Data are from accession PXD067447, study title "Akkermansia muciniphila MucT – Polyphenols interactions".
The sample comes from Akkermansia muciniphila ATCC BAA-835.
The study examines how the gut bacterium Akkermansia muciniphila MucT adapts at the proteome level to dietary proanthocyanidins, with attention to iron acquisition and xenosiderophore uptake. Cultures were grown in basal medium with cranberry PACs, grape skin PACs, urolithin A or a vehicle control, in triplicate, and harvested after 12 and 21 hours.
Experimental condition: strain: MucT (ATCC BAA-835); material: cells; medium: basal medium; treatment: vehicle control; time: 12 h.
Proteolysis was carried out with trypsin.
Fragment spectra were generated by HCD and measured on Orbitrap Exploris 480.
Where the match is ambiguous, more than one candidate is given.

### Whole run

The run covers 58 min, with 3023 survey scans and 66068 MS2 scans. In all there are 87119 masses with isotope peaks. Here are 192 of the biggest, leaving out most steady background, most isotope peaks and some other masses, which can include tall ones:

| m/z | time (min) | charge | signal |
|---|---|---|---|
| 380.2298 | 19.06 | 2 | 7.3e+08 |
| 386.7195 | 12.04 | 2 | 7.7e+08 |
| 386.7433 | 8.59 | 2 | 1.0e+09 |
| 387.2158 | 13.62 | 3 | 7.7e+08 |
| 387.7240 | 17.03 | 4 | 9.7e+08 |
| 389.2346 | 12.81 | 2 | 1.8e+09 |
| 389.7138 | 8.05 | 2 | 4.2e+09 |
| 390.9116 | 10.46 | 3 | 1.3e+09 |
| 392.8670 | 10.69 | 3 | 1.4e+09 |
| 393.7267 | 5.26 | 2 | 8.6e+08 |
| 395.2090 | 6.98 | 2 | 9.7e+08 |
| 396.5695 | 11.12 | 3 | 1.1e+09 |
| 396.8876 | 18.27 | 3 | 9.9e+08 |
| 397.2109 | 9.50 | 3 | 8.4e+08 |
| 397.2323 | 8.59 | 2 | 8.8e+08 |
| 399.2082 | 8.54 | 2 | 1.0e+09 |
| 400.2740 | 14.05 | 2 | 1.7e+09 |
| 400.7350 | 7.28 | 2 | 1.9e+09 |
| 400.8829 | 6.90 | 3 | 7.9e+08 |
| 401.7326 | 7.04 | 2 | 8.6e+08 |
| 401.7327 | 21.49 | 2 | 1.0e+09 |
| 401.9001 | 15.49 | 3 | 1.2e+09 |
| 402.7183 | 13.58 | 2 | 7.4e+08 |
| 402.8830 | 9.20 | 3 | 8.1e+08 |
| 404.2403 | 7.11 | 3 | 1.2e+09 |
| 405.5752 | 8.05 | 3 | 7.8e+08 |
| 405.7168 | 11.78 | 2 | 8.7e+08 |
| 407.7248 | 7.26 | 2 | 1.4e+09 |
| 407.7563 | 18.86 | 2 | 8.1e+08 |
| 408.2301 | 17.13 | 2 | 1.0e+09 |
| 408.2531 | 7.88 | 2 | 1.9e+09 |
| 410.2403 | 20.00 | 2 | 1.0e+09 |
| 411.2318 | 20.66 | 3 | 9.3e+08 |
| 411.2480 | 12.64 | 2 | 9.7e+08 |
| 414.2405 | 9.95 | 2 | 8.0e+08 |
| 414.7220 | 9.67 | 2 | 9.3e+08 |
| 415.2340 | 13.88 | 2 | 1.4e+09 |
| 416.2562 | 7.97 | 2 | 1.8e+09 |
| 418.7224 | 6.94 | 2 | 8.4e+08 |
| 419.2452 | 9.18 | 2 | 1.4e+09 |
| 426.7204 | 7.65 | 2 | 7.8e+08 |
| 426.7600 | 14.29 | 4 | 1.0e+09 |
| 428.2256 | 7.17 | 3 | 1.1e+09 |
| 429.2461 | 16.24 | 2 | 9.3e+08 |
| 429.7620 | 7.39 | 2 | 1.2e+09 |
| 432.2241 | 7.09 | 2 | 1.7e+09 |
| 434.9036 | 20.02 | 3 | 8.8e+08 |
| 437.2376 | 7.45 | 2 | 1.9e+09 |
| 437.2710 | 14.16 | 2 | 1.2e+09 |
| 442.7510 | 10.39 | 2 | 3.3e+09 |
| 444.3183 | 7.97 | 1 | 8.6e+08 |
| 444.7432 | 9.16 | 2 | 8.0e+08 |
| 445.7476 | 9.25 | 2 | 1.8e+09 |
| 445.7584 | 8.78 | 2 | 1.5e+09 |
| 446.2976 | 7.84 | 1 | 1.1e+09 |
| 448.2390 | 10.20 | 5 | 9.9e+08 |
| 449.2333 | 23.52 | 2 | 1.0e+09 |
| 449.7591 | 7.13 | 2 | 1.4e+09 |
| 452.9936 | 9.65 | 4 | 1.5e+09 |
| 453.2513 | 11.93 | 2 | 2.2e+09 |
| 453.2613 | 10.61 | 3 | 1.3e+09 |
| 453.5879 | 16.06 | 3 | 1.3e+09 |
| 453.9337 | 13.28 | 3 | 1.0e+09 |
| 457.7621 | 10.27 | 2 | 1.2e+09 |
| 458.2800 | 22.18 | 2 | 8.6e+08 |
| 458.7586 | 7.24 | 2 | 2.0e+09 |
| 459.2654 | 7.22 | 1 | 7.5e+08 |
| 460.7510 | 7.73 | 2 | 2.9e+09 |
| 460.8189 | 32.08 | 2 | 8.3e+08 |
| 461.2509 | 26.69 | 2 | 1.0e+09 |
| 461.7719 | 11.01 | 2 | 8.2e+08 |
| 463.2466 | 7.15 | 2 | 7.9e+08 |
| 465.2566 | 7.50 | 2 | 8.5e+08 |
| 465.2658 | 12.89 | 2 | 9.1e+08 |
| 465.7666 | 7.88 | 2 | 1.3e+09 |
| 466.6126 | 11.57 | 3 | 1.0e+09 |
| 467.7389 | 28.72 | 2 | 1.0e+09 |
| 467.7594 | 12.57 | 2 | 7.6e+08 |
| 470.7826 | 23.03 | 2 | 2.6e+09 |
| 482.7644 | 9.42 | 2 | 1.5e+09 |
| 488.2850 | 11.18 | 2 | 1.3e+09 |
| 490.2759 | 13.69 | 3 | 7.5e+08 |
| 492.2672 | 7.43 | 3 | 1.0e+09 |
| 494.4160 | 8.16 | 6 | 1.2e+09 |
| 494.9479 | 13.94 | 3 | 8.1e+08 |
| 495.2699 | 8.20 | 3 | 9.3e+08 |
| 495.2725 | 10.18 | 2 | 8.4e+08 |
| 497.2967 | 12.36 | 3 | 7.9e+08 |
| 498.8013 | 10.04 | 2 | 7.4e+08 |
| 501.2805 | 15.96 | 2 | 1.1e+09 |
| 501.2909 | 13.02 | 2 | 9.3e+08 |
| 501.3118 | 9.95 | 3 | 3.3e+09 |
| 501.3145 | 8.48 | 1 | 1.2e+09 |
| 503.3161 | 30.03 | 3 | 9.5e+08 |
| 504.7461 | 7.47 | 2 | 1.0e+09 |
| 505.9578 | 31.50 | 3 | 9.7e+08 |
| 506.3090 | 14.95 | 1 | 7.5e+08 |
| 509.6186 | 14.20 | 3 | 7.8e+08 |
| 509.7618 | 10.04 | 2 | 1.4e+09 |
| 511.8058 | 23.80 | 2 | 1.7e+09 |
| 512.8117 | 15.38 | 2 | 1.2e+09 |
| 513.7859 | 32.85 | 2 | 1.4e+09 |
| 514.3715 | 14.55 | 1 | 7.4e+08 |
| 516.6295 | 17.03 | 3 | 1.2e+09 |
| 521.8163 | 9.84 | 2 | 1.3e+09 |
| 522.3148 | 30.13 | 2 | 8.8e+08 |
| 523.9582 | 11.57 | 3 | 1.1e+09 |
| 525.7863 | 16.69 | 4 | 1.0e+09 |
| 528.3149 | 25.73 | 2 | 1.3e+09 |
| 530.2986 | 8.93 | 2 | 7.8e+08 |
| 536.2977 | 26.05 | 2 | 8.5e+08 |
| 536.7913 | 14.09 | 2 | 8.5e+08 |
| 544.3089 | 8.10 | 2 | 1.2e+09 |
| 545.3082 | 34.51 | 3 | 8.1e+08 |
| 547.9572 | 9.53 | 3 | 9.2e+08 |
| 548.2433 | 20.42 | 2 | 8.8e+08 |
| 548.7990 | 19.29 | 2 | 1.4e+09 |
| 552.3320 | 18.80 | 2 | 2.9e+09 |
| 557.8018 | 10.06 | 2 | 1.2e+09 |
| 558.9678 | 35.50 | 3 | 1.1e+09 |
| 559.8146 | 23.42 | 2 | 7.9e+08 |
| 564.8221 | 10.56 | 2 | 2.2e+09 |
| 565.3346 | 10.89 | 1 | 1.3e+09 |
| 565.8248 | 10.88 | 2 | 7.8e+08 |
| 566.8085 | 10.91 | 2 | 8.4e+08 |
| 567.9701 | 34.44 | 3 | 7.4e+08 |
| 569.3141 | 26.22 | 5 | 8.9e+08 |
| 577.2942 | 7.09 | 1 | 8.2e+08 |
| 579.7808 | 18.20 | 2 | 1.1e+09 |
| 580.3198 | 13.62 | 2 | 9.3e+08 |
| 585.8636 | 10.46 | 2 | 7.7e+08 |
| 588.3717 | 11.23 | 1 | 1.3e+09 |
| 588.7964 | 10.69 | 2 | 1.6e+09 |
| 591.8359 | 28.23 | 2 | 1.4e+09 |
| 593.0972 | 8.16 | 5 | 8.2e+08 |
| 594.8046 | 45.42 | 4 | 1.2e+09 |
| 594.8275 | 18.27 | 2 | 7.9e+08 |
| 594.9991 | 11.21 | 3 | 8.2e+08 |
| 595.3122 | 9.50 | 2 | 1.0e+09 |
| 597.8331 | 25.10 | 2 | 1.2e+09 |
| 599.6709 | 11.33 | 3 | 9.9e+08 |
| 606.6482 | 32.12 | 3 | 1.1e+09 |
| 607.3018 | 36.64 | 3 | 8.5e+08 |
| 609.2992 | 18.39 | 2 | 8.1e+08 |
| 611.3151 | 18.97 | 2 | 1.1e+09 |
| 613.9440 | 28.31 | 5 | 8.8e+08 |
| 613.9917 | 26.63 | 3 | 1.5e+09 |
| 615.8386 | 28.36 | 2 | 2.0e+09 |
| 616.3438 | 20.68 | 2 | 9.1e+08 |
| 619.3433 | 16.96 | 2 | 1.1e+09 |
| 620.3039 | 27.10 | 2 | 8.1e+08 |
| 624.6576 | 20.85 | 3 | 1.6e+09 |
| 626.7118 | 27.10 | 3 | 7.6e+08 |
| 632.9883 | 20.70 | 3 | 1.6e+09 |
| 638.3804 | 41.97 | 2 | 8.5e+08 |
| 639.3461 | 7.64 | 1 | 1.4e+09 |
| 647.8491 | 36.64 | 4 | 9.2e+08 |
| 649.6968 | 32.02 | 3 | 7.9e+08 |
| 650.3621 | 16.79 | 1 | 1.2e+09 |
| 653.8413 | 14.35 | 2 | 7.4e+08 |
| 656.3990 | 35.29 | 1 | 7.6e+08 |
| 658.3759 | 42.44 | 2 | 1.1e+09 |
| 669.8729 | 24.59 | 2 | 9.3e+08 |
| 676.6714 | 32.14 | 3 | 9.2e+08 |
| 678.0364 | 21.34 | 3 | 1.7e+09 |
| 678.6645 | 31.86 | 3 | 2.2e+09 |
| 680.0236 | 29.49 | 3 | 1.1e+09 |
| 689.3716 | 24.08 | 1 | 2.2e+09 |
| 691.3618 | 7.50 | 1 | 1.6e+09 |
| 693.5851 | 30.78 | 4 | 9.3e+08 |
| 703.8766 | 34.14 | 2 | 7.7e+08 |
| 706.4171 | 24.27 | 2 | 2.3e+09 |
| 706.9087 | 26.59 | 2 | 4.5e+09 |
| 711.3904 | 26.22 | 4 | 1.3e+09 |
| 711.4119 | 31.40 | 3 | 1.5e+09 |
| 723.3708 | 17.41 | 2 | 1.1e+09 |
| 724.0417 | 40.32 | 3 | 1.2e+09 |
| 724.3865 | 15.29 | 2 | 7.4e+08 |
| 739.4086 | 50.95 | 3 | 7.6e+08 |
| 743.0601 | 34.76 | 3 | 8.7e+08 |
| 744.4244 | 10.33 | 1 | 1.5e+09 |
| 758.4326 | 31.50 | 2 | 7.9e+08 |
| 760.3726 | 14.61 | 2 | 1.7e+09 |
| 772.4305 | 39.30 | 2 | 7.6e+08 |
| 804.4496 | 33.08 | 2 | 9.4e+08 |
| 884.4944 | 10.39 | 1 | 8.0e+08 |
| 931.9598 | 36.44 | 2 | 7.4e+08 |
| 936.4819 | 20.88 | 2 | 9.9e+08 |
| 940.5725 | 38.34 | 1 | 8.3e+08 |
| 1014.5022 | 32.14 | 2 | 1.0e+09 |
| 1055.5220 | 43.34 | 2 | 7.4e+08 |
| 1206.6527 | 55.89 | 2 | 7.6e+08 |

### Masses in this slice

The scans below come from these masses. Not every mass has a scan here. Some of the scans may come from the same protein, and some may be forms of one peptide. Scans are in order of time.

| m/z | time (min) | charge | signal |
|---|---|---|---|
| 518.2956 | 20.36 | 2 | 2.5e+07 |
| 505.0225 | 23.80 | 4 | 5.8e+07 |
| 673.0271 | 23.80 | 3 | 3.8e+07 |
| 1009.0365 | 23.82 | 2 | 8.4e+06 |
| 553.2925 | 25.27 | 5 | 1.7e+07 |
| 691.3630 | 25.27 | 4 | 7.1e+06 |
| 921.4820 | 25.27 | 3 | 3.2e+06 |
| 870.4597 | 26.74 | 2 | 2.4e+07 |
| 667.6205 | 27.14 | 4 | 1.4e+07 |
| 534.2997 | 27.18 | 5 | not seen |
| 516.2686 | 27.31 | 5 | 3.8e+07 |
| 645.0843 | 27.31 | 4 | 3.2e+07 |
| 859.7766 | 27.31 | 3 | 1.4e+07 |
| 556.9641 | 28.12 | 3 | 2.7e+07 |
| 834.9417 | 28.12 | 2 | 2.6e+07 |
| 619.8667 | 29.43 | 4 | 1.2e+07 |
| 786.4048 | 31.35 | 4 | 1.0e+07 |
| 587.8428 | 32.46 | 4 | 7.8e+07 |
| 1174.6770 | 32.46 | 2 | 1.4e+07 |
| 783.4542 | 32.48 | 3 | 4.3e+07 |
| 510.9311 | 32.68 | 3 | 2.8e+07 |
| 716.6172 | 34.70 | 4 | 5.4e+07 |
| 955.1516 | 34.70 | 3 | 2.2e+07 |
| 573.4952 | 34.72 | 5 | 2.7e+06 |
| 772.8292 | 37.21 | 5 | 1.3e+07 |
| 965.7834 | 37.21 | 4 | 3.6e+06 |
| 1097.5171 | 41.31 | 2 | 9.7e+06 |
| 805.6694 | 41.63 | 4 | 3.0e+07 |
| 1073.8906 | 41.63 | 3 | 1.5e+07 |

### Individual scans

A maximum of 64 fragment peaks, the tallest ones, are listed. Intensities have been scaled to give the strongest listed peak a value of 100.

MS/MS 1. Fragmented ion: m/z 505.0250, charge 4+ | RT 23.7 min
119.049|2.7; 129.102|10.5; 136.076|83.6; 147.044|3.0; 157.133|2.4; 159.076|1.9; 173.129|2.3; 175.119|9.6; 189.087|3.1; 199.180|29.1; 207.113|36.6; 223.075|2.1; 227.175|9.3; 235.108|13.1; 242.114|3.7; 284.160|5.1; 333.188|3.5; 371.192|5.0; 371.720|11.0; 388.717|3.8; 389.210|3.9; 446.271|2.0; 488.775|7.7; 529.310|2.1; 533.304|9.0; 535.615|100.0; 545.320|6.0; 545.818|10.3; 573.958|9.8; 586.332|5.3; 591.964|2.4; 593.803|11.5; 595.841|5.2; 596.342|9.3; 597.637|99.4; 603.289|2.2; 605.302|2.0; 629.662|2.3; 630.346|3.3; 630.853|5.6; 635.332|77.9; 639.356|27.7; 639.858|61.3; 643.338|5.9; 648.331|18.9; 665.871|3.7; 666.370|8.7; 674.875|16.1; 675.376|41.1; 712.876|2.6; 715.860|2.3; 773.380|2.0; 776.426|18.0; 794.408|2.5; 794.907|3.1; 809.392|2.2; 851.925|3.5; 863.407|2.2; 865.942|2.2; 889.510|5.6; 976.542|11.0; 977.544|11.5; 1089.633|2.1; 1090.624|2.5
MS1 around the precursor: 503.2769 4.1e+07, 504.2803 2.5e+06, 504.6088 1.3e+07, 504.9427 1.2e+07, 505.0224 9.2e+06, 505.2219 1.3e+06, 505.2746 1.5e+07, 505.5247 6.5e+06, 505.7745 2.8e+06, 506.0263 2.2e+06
Marked peaks: y1 +R 175.119, y5 529.310, y6 +G 586.332, y7++ +R 371.720, y11++ 593.803, y12++ +V 643.338, y14+++ +YR 535.615, y15+++ +D 573.958, y16+++ +A 597.637, y17+++ +L 635.332, b2 +IL 227.175, y13-NH3++ 712.876, y14-NH3++ 794.408, y15-NH3++ 851.925, a2 199.180, int GPS 242.114, int PSV 284.160, imm. Y 136.076, y14-NH3++ isotope 794.907
Best candidate: ILADYRVPMTDRGPSVAR, very high

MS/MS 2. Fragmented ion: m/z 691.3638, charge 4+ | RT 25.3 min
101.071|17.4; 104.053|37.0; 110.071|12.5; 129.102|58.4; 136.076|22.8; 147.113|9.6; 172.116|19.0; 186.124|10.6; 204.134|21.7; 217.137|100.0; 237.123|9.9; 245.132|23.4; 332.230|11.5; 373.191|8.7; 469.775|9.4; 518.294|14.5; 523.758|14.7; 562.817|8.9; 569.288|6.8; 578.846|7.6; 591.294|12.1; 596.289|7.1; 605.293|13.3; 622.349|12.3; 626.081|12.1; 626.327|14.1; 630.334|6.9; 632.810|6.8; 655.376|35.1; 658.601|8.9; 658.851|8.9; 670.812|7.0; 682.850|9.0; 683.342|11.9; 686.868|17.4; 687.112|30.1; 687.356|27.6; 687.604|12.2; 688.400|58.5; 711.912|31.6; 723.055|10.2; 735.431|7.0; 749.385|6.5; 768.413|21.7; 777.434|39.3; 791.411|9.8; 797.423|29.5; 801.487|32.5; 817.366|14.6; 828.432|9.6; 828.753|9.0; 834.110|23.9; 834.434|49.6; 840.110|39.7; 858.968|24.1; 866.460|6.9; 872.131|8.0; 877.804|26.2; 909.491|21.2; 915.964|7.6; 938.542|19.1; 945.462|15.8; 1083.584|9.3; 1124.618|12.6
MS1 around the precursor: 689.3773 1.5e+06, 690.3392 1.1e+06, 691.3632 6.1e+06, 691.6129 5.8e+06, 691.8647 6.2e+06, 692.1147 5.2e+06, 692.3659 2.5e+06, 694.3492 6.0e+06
Marked peaks: y1 +K 147.113, y2 +G 204.134, y3 +K 332.230, y5 +GE 518.294, y7 +GL 688.400, y8 +L 801.487, y9 +H 938.542, y9++ 469.775, y10 +W 1124.618, y10++ 562.817, y12++ +GK 655.376, y13++ +I 711.912, y14++ +M 777.434, y15++ +Y 858.968, y16++ +T 909.491, y19++ +GYK 1083.584, y20+++ +H 768.413, y21+++ +S 797.423, y22+++ +Q 840.110, y22++++ 630.334, y23+++ +L 877.804, y23++++ 658.601, b2 +ML 245.132, b3 +Q 373.191, b7 817.366, b8 +K 945.462, b9++ +T 523.758, b10++ +Y 605.293, b11++ +M 670.812, y1-H2O 129.102, y2-H2O 186.124, b10-H2O++ 596.289, a2 217.137, parent-H2O++++ 686.868, parent-NH3++++ 687.112, imm. Q 101.071, imm. M 104.053, imm. H 110.071, imm. Y 136.076, y23++++ isotope 658.851
Best candidate: MLQSHGYKTYMIGKWHLGLGEKGK, very high

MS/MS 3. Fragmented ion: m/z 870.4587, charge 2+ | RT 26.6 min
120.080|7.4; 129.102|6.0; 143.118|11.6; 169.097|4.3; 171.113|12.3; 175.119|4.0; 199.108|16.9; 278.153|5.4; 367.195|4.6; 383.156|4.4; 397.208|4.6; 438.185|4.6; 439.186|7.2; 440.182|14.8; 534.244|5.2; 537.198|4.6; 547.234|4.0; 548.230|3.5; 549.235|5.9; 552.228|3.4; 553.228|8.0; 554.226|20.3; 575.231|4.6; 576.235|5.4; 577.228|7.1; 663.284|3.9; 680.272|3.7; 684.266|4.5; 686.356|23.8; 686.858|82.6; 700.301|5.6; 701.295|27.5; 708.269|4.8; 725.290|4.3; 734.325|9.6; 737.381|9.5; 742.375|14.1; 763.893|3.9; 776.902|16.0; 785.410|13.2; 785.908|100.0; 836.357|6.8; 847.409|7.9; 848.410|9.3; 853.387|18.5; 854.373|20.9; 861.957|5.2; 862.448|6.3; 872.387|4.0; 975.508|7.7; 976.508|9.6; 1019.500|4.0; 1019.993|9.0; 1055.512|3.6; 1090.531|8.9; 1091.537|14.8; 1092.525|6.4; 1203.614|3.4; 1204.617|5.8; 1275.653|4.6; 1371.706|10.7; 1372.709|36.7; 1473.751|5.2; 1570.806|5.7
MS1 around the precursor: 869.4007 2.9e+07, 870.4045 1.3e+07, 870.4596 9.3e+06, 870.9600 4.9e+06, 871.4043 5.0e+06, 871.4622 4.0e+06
Marked peaks: y1 +R 175.119, y4 +QGC(pam) 534.244, y5 +E 663.284, y6 +A 734.325, y7 +L 847.409, y8 +K 975.508, y9 +D 1090.531, y10 +I 1203.614, y12 +PA 1371.706, y12++ 686.356, y14++ +PT 785.410, b2 +GI 171.113, a2 143.118
Best candidate: GIPTPAIDKLAEQGC(pam)R, moderate

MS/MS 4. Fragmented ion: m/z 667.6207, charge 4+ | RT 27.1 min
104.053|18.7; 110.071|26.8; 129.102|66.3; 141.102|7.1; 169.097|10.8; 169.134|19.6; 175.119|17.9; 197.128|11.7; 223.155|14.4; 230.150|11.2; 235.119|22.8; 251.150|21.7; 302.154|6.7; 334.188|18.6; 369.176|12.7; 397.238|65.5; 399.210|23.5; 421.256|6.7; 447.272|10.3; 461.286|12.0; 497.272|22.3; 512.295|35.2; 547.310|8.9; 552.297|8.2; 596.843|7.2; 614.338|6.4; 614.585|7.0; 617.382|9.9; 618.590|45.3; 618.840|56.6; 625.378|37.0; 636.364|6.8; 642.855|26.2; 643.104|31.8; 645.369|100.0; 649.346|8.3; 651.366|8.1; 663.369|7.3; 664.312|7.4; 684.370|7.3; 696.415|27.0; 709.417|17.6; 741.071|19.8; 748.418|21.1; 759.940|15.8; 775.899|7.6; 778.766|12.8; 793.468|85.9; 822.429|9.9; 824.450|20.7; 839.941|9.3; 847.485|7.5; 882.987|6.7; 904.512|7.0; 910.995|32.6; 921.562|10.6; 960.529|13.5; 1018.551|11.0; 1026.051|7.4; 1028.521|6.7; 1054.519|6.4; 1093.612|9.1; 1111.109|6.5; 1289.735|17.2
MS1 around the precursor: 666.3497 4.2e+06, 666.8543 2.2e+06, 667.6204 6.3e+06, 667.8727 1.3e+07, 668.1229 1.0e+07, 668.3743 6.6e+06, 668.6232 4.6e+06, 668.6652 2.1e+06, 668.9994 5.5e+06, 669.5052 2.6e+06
Marked peaks: y1 +R 175.119, y3 +SH 399.210, y4 +L 512.295, y5 +L 625.378, y6 +A 696.415, y7 +P 793.468, y7++ 397.238, y8 +K 921.562, y8++ 461.286, y10 +GD 1093.612, y10++ 547.310, y11++ +V 596.843, y12 +P 1289.735, y12++ 645.369, y13++ +K 709.417, y14++ +T 759.940, y17++ +GNM 910.995, y18++ +V 960.529, y19++ +M 1026.051, y19+++ 684.370, y21++ +GL 1111.109, y21+++ 741.071, y22+++ +L 778.766, y23+++ +H 824.450, y23++++ 618.590, y24++++ +P 642.855, b2 +VP 197.128, b3 +H 334.188, b4 +L 447.272, b6 +GL 617.382, b7 +M 748.418, b8 +V 847.485, b9 +G 904.512, b10 +N 1018.551, y12-H2O++ 636.364, a2 169.134, parent-NH3++++ 663.369, int PA-CO 141.102, int PA 169.097, int HL-CO 223.155, int TK 230.150, int PH 235.119, int HL 251.150, int GLM 302.154, int PVGD 369.176, int HLGL 421.256, int PVGDK 497.272, int PHLGLM 649.346, imm. M 104.053, imm. H 110.071, y23++++ isotope 618.840, y24++++ isotope 643.104
Best candidate: VPHLGLMVGNMTKPVGDKPALLSHR, very high

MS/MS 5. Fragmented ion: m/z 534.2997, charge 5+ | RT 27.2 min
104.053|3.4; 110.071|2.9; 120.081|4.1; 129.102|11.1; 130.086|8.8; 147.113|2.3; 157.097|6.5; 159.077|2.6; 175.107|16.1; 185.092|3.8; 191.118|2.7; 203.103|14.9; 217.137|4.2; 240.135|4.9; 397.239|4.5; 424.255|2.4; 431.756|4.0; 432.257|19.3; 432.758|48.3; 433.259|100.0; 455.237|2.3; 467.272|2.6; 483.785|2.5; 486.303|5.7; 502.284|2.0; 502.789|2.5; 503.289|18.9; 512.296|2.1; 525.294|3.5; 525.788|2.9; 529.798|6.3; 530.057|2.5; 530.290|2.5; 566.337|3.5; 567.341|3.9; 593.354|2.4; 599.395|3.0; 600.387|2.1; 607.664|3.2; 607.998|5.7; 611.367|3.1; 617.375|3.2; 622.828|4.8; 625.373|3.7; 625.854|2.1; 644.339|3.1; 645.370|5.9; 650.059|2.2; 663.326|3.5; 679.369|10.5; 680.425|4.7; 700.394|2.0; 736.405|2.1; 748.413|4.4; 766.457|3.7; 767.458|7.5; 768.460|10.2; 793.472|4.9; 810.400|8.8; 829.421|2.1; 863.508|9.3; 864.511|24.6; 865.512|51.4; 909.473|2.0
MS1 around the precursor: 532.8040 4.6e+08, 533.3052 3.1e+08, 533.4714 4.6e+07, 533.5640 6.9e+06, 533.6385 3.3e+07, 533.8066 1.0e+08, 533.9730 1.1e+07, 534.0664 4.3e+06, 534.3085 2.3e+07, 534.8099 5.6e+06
Same neutral mass as scan 4, in a different charge state and at about the same time. Shared peaks include scan 4's b6, b7, y4, y5, y7, y7++ and y12++.
Marked peaks: y4 512.296, y5 +L 625.373, y7 +PA 793.472, y7++ 397.239, y12++ 645.370, y17+++ 607.664, b6 617.375, b7 +M 748.413, b8++ +V 424.255, imm. M 104.053, imm. H 110.071, y17+++ isotope 607.998
Best candidate: VPHLGLMVGNMTKPVGDKPALLSHR, high

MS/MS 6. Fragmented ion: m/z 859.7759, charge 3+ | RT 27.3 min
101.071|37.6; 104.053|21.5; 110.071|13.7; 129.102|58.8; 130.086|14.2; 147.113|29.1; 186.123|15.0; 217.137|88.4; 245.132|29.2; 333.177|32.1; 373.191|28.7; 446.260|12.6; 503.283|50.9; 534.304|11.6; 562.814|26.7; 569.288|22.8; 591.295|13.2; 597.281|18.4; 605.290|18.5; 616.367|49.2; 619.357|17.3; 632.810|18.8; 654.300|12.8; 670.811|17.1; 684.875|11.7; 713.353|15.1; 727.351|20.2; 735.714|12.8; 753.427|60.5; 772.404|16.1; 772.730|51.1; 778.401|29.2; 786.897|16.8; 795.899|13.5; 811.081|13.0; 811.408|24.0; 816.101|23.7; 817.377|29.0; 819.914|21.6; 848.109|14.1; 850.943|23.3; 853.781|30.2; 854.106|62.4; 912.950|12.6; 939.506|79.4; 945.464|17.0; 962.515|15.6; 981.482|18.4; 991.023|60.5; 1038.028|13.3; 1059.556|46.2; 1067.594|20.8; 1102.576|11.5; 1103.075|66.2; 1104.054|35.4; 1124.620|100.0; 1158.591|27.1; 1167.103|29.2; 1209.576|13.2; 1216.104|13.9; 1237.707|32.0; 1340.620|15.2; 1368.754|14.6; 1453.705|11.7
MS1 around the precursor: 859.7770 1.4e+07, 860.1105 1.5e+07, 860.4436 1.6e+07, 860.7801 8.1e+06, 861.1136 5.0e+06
Against scan 2, the neutral mass is about 185.12 Da lighter. The peaks in common include scan 2's b2, b3, b7, b8, b10++, b11++ and y1. Moved by the same mass: scan 2's y5 to 333.177 (y3 here), y7 to 503.283 (y5 here), y8 to 616.367 (y6 here), y9 to 753.427 (y7 here), y10 to 939.506 (y8 here).
Marked peaks: y1 +K 147.113, y3 +GE 333.177, y4 +L 446.260, y5 +G 503.283, y6 +L 616.367, y7 +H 753.427, y8 +W 939.506, y9 +K 1067.594, y9++ 534.304, y10 +G 1124.620, y10++ 562.814, y11 +I 1237.707, y11++ 619.357, y12 +M 1368.754, y12++ 684.875, y16++ 962.515, y17++ +G 991.023, y18++ +H 1059.556, y19++ +S 1103.075, y19+++ 735.714, y20++ +Q 1167.103, y20+++ 778.401, y21+++ +L 816.101, b2 +ML 245.132, b3 +Q 373.191, b5 +SH 597.281, b6 +G 654.300, b7 +Y 817.377, b8 +K 945.464, b10 +TY 1209.576, b10++ 605.290, b11 +M 1340.620, b11++ 670.811, b12 +I 1453.705, b12++ 727.351, b14++ +GK 819.914, b15++ +W 912.950, b16++ +H 981.482, b17++ +L 1038.028, b21++ 1216.104, y1-H2O 129.102, y1-NH3 130.086, y20-NH3++ 1158.591, b14-NH3++ 811.408, a2 217.137, a5 569.288, parent-H2O+++ 853.781, parent-NH3+++ 854.106, int GK 186.123, imm. Q 101.071, imm. M 104.053, imm. H 110.071
Best candidate: MLQSHGYKTYMIGKWHLGLGEK, very high

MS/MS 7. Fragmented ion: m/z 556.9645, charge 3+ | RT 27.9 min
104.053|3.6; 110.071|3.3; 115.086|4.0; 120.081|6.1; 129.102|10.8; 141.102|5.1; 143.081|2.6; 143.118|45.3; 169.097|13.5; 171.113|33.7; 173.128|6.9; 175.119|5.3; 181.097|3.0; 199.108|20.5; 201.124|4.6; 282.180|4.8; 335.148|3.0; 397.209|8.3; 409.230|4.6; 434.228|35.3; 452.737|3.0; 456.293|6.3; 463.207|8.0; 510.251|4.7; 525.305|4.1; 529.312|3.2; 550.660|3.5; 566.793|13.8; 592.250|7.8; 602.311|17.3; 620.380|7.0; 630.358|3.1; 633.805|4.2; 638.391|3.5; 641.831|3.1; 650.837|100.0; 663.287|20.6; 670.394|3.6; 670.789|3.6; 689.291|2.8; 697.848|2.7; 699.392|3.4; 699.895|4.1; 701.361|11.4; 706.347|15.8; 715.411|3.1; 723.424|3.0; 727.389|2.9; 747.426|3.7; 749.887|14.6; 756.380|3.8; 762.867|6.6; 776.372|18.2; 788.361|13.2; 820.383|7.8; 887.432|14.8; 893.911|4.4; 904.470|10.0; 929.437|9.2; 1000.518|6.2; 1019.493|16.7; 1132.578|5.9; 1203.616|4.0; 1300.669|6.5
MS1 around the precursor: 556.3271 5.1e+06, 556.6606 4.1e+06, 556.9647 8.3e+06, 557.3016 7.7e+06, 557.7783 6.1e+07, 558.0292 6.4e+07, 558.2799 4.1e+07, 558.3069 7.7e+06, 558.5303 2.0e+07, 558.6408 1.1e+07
Marked peaks: y1 +R 175.119, y3 +GC 335.148, y4 +Q 463.207, y5 +E 592.250, y6 +A 663.287, y7 +L 776.372, y8 +K 904.470, y8++ 452.737, y9 +D 1019.493, y9++ 510.251, y10 +I 1132.578, y10++ 566.793, y11 +A 1203.616, y11++ 602.311, y12 +P 1300.669, y12++ 650.837, y13++ +T 701.361, y14++ +P 749.887, b2 +GI 171.113, y12-H2O++ 641.831, a2 143.118, int PA-CO 141.102, int PA 169.097, int PT-H2O 181.097, int PT 199.108, int PAI 282.180, int PAID 397.209, int PAIDK 525.305, int PAIDKL 638.391
Best candidate: GIPTPAIDKLAEQGCR, very high

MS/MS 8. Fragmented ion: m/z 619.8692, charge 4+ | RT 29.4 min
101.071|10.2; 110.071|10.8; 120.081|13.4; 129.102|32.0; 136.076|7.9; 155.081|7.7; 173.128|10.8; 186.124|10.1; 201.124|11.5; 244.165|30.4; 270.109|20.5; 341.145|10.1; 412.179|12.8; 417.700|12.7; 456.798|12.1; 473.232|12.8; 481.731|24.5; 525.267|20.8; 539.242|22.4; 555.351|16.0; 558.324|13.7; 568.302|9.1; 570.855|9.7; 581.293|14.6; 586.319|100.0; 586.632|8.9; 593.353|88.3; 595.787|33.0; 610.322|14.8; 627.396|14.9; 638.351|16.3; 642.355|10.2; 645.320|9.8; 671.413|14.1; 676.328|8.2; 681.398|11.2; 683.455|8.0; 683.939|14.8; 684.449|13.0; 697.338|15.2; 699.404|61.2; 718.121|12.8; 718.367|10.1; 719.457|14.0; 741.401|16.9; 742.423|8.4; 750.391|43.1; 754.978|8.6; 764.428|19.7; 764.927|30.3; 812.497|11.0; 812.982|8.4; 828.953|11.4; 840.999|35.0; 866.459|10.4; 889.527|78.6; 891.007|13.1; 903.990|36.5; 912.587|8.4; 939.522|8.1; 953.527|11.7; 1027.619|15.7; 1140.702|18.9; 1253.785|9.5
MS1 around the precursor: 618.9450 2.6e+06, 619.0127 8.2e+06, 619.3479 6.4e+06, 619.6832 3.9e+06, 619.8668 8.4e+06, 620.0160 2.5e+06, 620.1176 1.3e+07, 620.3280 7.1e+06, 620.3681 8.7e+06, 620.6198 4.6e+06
Marked peaks: y2 +PK 244.165, y5 +PTL 555.351, y8 +TKK 912.587, y8++ 456.798, y9 +D 1027.619, y10 +I 1140.702, y10++ 570.855, y11 +I 1253.785, y11++ 627.396, y12++ +L 683.939, y13++ +A 719.457, y14++ +A 754.978, y15++ +D 812.497, y16++ +G 840.999, y17++ +P 889.527, y17+++ 593.353, b5 473.232, b6 +I 586.319, b7 +L 699.404, y1-H2O 129.102, b7-H2O 681.398, a6 558.324, a7 671.413, int PG 155.081, int PGD 270.109, int PGDA 341.145, int PGDAAL 525.267
Best candidate: KEGTGILPGDAALIIDTKKPTLPK, very high

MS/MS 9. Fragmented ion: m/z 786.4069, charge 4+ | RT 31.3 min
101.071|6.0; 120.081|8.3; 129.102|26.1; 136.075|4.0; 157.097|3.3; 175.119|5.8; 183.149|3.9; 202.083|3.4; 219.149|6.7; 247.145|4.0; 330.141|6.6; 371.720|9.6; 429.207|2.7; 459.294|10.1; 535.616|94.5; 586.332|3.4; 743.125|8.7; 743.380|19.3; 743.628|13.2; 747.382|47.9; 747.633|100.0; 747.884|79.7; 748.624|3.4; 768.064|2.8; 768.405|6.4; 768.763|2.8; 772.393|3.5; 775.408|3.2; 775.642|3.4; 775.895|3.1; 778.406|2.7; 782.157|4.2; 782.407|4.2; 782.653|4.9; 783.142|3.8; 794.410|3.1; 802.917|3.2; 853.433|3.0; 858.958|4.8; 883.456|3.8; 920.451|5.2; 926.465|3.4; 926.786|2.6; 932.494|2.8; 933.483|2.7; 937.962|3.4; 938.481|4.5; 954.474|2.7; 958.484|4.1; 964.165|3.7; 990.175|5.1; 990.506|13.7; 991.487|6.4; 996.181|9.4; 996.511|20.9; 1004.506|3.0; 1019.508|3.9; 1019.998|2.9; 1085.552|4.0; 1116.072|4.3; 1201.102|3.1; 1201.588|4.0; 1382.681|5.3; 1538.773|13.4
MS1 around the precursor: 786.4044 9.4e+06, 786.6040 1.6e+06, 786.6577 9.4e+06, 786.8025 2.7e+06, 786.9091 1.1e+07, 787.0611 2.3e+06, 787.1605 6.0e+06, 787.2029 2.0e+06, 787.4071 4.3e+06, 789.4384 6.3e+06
Compared with scan 1, the neutral mass is about 1125.53 Da heavier. Recurring here: that scan's y1, y6, y7++ and y14+++.
Marked peaks: y1 +R 175.119, y6 586.332, y7++ +R 371.720, y14++ 802.917, y14+++ 535.616, y20+++ 768.064, y26+++ 996.181, y26++++ 747.382, b2 +GV 157.097, b14 1538.773, b21++ 1201.102, b27+++ 990.175, y14-NH3++ 794.410, b16-H2O++ 920.451, a2 129.102, parent-NH3++++ 782.157, imm. Y 136.075, y26++++ isotope 747.633, y26++++ 2nd isotope 747.884, parent-NH3++++ isotope 782.407, parent-NH3++++ 2nd isotope 782.653, b27+++ isotope 990.506, y26+++ isotope 996.511
Best candidate: GVPLEETDERILADYRVPMTDRGPSVAR, low

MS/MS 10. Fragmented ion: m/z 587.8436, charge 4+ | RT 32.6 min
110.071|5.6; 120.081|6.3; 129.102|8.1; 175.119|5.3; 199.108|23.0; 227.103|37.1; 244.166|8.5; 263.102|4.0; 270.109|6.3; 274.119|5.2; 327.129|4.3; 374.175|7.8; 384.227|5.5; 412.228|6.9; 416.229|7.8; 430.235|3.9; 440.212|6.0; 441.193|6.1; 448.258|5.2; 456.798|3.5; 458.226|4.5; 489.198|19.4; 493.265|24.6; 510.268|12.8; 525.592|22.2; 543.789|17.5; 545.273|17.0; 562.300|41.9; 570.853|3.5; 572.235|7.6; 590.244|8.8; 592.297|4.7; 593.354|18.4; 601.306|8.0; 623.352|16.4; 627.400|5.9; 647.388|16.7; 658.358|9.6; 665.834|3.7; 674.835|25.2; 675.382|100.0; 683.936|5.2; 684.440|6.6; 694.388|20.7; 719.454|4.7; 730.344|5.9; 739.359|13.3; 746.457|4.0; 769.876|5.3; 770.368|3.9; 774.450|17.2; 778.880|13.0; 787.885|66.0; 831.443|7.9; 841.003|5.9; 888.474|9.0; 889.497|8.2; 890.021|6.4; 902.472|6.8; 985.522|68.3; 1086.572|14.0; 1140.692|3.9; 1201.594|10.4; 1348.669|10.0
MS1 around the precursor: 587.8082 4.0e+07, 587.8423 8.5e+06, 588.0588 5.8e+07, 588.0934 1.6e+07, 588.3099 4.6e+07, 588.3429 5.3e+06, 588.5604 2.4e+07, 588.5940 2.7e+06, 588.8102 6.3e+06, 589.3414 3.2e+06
Against scan 8, the neutral mass is about 128.10 Da lighter. Shared peaks include scan 8's y8++, y10, y10++, y11++, y12++, y13++, y16++ and y17+++. Moved by the same mass: scan 8's b6 to 458.226 (b5 here).
Marked peaks: y2 +PK 244.166, y8++ 456.798, y10 +ID 1140.692, y10++ 570.853, y11++ +I 627.400, y12++ +L 683.936, y13++ +A 719.454, y16++ +GDA 841.003, y17+++ +P 593.354, b5 458.226, y1-H2O 129.102, y14-NH3++ 746.457, b3-H2O 270.109, b4-H2O 327.129, b5-H2O 440.212, y12++ isotope 684.440
Best candidate: EGTGILPGDAALIIDTKKPTLPK, high
Further peaks fit a co-eluting peptide: KYGVNIVPEFDTPGHALSFTR [z=4] - y1 175.119, b4 448.258, y4 510.268, b5 562.300, y5 623.352, b6 675.382, y6 694.388, b7 774.450, y7 831.443, y8 888.474, y9 985.522, y10 1086.572, y11 1201.594, y12 1348.669

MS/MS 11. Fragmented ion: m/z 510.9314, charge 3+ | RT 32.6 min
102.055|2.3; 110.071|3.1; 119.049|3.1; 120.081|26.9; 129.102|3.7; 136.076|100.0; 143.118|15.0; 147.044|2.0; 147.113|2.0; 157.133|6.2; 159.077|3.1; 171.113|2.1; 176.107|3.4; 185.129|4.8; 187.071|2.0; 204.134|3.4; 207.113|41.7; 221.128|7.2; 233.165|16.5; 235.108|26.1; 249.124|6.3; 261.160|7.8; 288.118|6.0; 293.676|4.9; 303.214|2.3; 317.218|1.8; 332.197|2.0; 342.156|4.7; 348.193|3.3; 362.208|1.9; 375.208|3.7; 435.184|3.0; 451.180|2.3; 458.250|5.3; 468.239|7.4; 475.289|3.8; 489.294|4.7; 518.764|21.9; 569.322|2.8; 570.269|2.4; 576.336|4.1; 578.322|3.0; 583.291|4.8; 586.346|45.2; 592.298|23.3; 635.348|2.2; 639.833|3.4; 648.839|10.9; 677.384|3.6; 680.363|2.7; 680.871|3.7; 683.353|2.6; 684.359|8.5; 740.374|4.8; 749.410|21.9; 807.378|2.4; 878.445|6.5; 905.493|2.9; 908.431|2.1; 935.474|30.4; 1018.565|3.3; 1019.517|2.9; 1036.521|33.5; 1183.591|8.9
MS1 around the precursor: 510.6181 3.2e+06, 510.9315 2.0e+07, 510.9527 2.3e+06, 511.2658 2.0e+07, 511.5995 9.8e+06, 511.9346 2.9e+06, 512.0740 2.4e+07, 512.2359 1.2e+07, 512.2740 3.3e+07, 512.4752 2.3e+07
Marked peaks: y1 +K 147.113, y2 +R 303.214, y3 +W 489.294, y4 +P 586.346, y4++ 293.676, y5 +Y 749.410, y5++ 375.208, y6 +E 878.445, y7 +G 935.474, y7++ 468.239, y8 +T 1036.521, y8++ 518.764, y9 +F 1183.591, y9++ 592.298, y10++ +L 648.839, y11++ +A 684.359, b2 +YA 235.108, b3 +L 348.193, y1-H2O 129.102, y4-NH3 569.322, y9-H2O++ 583.291, y10-H2O++ 639.833, a2 207.113, int AL-CO 157.133, int TG 159.077, int AL 185.129, int GE 187.071, int FT-CO 221.128, int LF-CO 233.165, int FT 249.124, int LF 261.160, int TGE 288.118, int ALF 332.197, int LFT 362.208, int TGEY 451.180, imm. E 102.055, imm. F 120.081, imm. Y 136.076
Best candidate: YALFTGEYPWRK, very high
Further peaks fit a co-eluting peptide: GLFGHIDITTGTLGK [z=3] - b2 171.113, y2 204.134, y3 317.218, y5 475.289, y6 576.336, y7 677.384, b7 740.374, y9 905.493

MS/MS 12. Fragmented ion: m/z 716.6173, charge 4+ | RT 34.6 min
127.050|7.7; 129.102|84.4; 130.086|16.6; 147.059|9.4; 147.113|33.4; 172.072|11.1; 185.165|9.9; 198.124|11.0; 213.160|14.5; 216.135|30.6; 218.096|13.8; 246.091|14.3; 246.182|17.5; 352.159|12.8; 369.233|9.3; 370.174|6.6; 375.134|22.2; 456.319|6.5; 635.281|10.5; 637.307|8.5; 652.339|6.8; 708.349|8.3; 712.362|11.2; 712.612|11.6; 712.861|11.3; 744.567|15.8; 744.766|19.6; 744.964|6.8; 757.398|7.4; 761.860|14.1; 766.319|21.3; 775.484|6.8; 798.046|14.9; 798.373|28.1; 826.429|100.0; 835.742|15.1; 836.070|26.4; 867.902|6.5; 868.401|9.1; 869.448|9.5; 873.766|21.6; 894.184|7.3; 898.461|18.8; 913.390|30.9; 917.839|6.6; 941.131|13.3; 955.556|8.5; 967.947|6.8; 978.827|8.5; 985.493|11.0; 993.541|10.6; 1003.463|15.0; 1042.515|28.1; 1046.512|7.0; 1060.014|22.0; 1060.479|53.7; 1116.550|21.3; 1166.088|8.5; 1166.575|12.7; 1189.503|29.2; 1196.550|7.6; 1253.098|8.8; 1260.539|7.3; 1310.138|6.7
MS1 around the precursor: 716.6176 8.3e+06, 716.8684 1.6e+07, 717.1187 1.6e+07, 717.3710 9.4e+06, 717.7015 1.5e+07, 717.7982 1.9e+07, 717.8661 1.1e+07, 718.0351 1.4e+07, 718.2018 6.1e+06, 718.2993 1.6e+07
Marked peaks: y1 +K 147.113, y2 +V 246.182, y9 955.556, y22+++ 826.429, b2 +GN 172.072, b18++ 1003.463, b22++ 1196.550, b22+++ 798.046, b23++ +L 1253.098, b23+++ 835.742, y1-H2O 129.102, y1-NH3 130.086, y18-NH3++ 1046.512, b4-NH3 370.174, parent-NH3++++ 712.362, parent-NH3++++ isotope 712.612, parent-NH3++++ 2nd isotope 712.861, b22+++ isotope 798.373, b23+++ isotope 836.070
Best candidate: GNSKPAAELYRDFMGRDPDAEALLVK, high
Further peaks fit a co-eluting peptide: KITIPDPNNIGPMTTWPPR [z=3] - b4 456.319, y6 757.398, y8 985.493, b9 993.541, y9 1042.515

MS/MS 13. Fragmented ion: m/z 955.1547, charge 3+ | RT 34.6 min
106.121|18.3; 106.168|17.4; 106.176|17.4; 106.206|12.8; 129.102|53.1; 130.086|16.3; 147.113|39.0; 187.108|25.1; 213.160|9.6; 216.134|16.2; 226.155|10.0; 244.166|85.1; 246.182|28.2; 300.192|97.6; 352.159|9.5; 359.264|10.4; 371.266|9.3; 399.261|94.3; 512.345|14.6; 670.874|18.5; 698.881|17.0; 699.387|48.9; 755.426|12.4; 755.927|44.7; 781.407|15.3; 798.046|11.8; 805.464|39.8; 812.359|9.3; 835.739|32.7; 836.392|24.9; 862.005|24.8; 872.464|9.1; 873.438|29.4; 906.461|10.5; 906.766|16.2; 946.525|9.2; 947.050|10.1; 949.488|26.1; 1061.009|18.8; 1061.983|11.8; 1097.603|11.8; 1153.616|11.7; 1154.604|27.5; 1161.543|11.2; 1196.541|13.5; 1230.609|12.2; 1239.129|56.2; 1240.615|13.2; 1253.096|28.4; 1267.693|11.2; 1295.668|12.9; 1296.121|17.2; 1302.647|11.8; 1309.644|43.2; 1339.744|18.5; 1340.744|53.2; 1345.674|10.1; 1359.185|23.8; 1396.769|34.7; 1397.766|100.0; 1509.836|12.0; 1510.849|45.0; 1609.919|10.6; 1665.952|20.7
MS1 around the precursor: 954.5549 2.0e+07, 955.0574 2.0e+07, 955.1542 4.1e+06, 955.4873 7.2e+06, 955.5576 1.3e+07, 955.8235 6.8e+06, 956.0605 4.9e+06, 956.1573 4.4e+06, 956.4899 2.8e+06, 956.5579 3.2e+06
Same neutral mass as scan 12, in a different charge state and at about the same time. Recurring here: that scan's b23++, y1 and y2.
Marked peaks: y1 +K 147.113, y2 +V 246.182, y3 +L 359.264, y14++ 781.407, y22++ 1239.129, b12 1302.647, b23++ 1253.096, b24++ +L 1309.644, y1-H2O 129.102, y1-NH3 130.086, y22-NH3++ 1230.609
Best candidate: GNSKPAAELYRDFMGRDPDAEALLVK, high
Further peaks fit a co-eluting peptide: SVIVIGPELKLNQCGLPK [z=2] - b2 187.108, y2 244.166, b3 300.192, b4 399.261, b5 512.345, y8 872.464, y12 1339.744, y13 1396.769

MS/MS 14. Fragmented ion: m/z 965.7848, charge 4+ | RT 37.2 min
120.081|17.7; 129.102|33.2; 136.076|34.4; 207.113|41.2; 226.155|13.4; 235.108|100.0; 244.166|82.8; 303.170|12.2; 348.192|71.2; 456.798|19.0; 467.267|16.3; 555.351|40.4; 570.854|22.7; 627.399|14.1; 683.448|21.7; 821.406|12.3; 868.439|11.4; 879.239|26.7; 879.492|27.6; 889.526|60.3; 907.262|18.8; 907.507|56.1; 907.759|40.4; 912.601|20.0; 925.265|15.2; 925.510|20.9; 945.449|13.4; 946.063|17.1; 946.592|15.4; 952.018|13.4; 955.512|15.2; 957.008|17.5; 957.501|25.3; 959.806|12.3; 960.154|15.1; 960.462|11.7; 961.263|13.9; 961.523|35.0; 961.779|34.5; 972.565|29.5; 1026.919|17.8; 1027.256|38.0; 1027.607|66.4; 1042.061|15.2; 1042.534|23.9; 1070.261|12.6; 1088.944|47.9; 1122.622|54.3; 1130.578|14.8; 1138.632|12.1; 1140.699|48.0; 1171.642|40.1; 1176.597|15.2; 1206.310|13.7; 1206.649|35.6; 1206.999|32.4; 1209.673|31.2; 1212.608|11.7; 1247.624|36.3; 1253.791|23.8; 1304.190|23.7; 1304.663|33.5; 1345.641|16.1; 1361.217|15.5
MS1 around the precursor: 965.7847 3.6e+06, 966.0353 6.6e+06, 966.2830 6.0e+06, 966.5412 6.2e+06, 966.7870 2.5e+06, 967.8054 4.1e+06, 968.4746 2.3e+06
Compared with scan 8, this peptide measures about 1383.66 Da heavier. Shared peaks include that scan's y8, y8++, y9, y10, y10++, y11, y11++ and y17++.
Marked peaks: y2 +PK 244.166, y5 +PTL 555.351, y6 +K 683.448, y8 +TK 912.601, y8++ 456.798, y9 +D 1027.607, y10 +I 1140.699, y10++ 570.854, y11 +I 1253.791, y11++ 627.399, y17++ 889.526, y18++ +L 946.063, y27+++ 972.565, y28+++ +Y 1026.919, y30+++ +GE 1088.944, y31+++ +T 1122.622, y32+++ +F 1171.642, y33++++ +L 907.262, b2 +YA 235.108, b3 +L 348.192, b8 945.449, b13++ 821.406, b21++ 1176.597, b23++ +AA 1247.624, b33+++ 1206.310, y1-H2O 129.102, y2-H2O 226.155, a2 207.113, parent-NH3++++ 961.523, imm. F 120.081, imm. Y 136.076, y33++++ isotope 907.507, y33++++ 2nd isotope 907.759, parent-NH3++++ isotope 961.779, y28+++ isotope 1027.256, b33+++ isotope 1206.649
Best candidate: YALFTGEYPWRKEGTGILPGDAALIIDTKKPTLPK, very high

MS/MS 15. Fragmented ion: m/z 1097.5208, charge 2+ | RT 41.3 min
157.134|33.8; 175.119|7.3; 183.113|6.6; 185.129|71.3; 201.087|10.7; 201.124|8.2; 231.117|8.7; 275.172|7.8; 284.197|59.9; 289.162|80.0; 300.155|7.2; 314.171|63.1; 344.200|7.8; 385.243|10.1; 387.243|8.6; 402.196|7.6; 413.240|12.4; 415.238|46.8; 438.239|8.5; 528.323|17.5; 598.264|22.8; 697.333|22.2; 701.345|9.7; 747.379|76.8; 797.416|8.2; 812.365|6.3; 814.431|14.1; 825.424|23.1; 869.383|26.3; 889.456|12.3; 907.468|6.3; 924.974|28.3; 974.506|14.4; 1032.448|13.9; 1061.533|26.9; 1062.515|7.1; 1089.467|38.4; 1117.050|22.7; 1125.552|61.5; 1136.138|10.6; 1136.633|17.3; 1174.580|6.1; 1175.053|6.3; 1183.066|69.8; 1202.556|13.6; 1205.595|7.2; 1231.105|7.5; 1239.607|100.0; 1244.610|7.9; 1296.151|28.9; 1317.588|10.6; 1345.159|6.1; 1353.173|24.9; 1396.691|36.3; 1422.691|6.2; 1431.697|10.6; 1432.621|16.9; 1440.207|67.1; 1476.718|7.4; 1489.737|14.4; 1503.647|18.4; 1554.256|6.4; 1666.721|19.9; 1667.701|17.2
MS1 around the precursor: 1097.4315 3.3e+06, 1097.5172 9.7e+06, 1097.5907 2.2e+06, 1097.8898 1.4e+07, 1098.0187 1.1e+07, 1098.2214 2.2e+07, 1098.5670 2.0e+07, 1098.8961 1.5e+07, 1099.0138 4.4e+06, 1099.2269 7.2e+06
Marked peaks: y3 +GAK 275.172, y4 +Y 438.239, y6 +GC 598.264, y7 +V 697.333, y8 +D 812.365, y9 +G 869.383, y10 +Y 1032.448, y11 +G 1089.467, y12 +L 1202.556, y13 +D 1317.588, y14 +D 1432.621, y15 +A 1503.647, y16 +Y 1666.721, b2 +AI 185.129, b3 +V 284.197, b4 +M 415.238, b5 +I 528.323, y2-NH3 201.124, a2 157.134, a4 387.243, int IVM 344.200
Best candidate: AIVMIYADDLGYGDVGCYGAK, very high

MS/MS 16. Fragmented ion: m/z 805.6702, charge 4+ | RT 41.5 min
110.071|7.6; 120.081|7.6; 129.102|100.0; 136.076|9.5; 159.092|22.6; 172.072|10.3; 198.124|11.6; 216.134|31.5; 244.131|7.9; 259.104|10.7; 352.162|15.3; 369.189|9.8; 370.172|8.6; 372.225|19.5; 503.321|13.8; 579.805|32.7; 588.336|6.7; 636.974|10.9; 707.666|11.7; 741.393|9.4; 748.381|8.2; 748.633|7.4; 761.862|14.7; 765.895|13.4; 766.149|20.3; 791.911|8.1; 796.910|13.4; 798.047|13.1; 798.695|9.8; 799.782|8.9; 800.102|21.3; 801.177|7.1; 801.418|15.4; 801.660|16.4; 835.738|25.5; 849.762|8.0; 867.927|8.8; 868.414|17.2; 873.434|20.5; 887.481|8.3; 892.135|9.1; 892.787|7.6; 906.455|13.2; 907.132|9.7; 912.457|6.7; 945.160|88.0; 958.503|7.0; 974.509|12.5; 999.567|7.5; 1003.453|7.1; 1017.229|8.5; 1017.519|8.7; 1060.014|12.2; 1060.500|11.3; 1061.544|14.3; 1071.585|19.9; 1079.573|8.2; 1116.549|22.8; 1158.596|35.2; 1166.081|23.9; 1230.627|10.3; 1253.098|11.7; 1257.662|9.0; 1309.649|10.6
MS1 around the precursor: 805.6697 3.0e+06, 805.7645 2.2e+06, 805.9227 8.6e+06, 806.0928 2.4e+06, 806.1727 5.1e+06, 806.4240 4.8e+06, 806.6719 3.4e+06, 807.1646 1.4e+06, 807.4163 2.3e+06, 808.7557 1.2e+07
Relative to scan 13, this peptide measures about 356.21 Da heavier. Recurring here: scan 13's b23++ and b24++. Shifted by that mass: scan 13's y1 to 503.321 (y5 here).
Marked peaks: y5 503.321, y26+++ 945.160, b2 +GN 172.072, b3 +S 259.104, b17+++ 636.974, b19+++ +PD 707.666, b22+++ +AEA 798.047, b23++ +L 1253.098, b23+++ 835.738, b24++ +L 1309.649, b24+++ 873.434, b25+++ +V 906.455, b4-H2O 369.189, b4-NH3 370.172, parent-H2O++++ 801.177, parent-NH3++++ 801.418, int SGV 244.131, int VKSG 372.225, imm. F 120.081, imm. Y 136.076
Best candidate: GNSKPAAELYRDFMGRDPDAEALLVKSGVL, high

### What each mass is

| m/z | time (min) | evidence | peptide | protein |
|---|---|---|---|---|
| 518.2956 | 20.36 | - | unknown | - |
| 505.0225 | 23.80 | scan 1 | ILADYRVPMTDRGPSVAR | oligopeptidase A (B2UPU6) |
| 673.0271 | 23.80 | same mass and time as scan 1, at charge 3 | ILADYRVPMTDRGPSVAR | oligopeptidase A (B2UPU6) |
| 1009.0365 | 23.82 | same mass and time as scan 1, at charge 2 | ILADYRVPMTDRGPSVAR | oligopeptidase A (B2UPU6) |
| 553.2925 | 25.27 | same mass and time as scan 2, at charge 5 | MLQSHGYKTYMIGKWHLGLGEKGK | Sulfatase (B2ULS2) |
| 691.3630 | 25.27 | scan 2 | MLQSHGYKTYMIGKWHLGLGEKGK | Sulfatase (B2ULS2) |
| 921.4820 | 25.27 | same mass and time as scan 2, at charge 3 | MLQSHGYKTYMIGKWHLGLGEKGK | Sulfatase (B2ULS2) |
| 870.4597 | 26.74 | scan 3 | GIPTPAIDKLAEQGC(pam)R (uncertain) | Sulfatase (B2ULS2), if the peptide is right |
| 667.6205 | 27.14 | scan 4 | VPHLGLMVGNMTKPVGDKPALLSHR | oligopeptidase A (B2UPU6) |
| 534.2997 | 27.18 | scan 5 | VPHLGLMVGNMTKPVGDKPALLSHR | oligopeptidase A (B2UPU6) |
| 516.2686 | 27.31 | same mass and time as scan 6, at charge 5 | MLQSHGYKTYMIGKWHLGLGEK | Sulfatase (B2ULS2) |
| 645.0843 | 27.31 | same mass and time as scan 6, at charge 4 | MLQSHGYKTYMIGKWHLGLGEK | Sulfatase (B2ULS2) |
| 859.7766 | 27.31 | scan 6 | MLQSHGYKTYMIGKWHLGLGEK | Sulfatase (B2ULS2) |
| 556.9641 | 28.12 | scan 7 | GIPTPAIDKLAEQGCR | Sulfatase (B2ULS2) |
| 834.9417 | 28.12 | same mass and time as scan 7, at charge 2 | GIPTPAIDKLAEQGCR | Sulfatase (B2ULS2) |
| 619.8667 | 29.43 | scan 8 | KEGTGILPGDAALIIDTKKPTLPK | Sulfatase (B2ULS2) |
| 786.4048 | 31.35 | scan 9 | GVPLEETDERILADYRVPMTDRGPSVAR (uncertain) | oligopeptidase A (B2UPU6), if the peptide is right |
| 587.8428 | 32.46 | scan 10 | EGTGILPGDAALIIDTKKPTLPK | Sulfatase (B2ULS2) |
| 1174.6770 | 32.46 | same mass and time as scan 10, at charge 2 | EGTGILPGDAALIIDTKKPTLPK | Sulfatase (B2ULS2) |
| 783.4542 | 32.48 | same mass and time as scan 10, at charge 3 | EGTGILPGDAALIIDTKKPTLPK | Sulfatase (B2ULS2) |
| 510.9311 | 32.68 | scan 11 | YALFTGEYPWRK | Sulfatase (B2ULS2) |
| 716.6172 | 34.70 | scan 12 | GNSKPAAELYRDFMGRDPDAEALLVK | oligopeptidase A (B2UPU6) |
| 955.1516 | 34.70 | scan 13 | GNSKPAAELYRDFMGRDPDAEALLVK | oligopeptidase A (B2UPU6) |
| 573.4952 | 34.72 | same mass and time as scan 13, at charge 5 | GNSKPAAELYRDFMGRDPDAEALLVK | oligopeptidase A (B2UPU6) |
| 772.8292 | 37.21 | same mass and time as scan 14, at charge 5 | YALFTGEYPWRKEGTGILPGDAALIIDTKKPTLPK | Sulfatase (B2ULS2) |
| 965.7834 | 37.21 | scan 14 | YALFTGEYPWRKEGTGILPGDAALIIDTKKPTLPK | Sulfatase (B2ULS2) |
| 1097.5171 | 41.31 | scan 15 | AIVMIYADDLGYGDVGCYGAK | Sulfatase (B2ULS2) |
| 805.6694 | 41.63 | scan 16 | GNSKPAAELYRDFMGRDPDAEALLVKSGVL | oligopeptidase A (B2UPU6) |
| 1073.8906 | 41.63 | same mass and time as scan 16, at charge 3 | GNSKPAAELYRDFMGRDPDAEALLVKSGVL | oligopeptidase A (B2UPU6) |

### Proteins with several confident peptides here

- Scans 1, 4, 5, 12, 13 and 16: 4 peptides of oligopeptidase A (Amuc_2167, B2UPU6). These scans cover residues 458-482, 599-616 and 671-700 of its 700 residues. Scan 9 may belong here too.
- Scans 2, 6, 7, 8, 10, 11, 14 and 15: 8 peptides of Sulfatase (Amuc_0121, B2ULS2). These scans cover residues 31-67 and 83-141 of its 526 residues. Scan 3 may belong here too.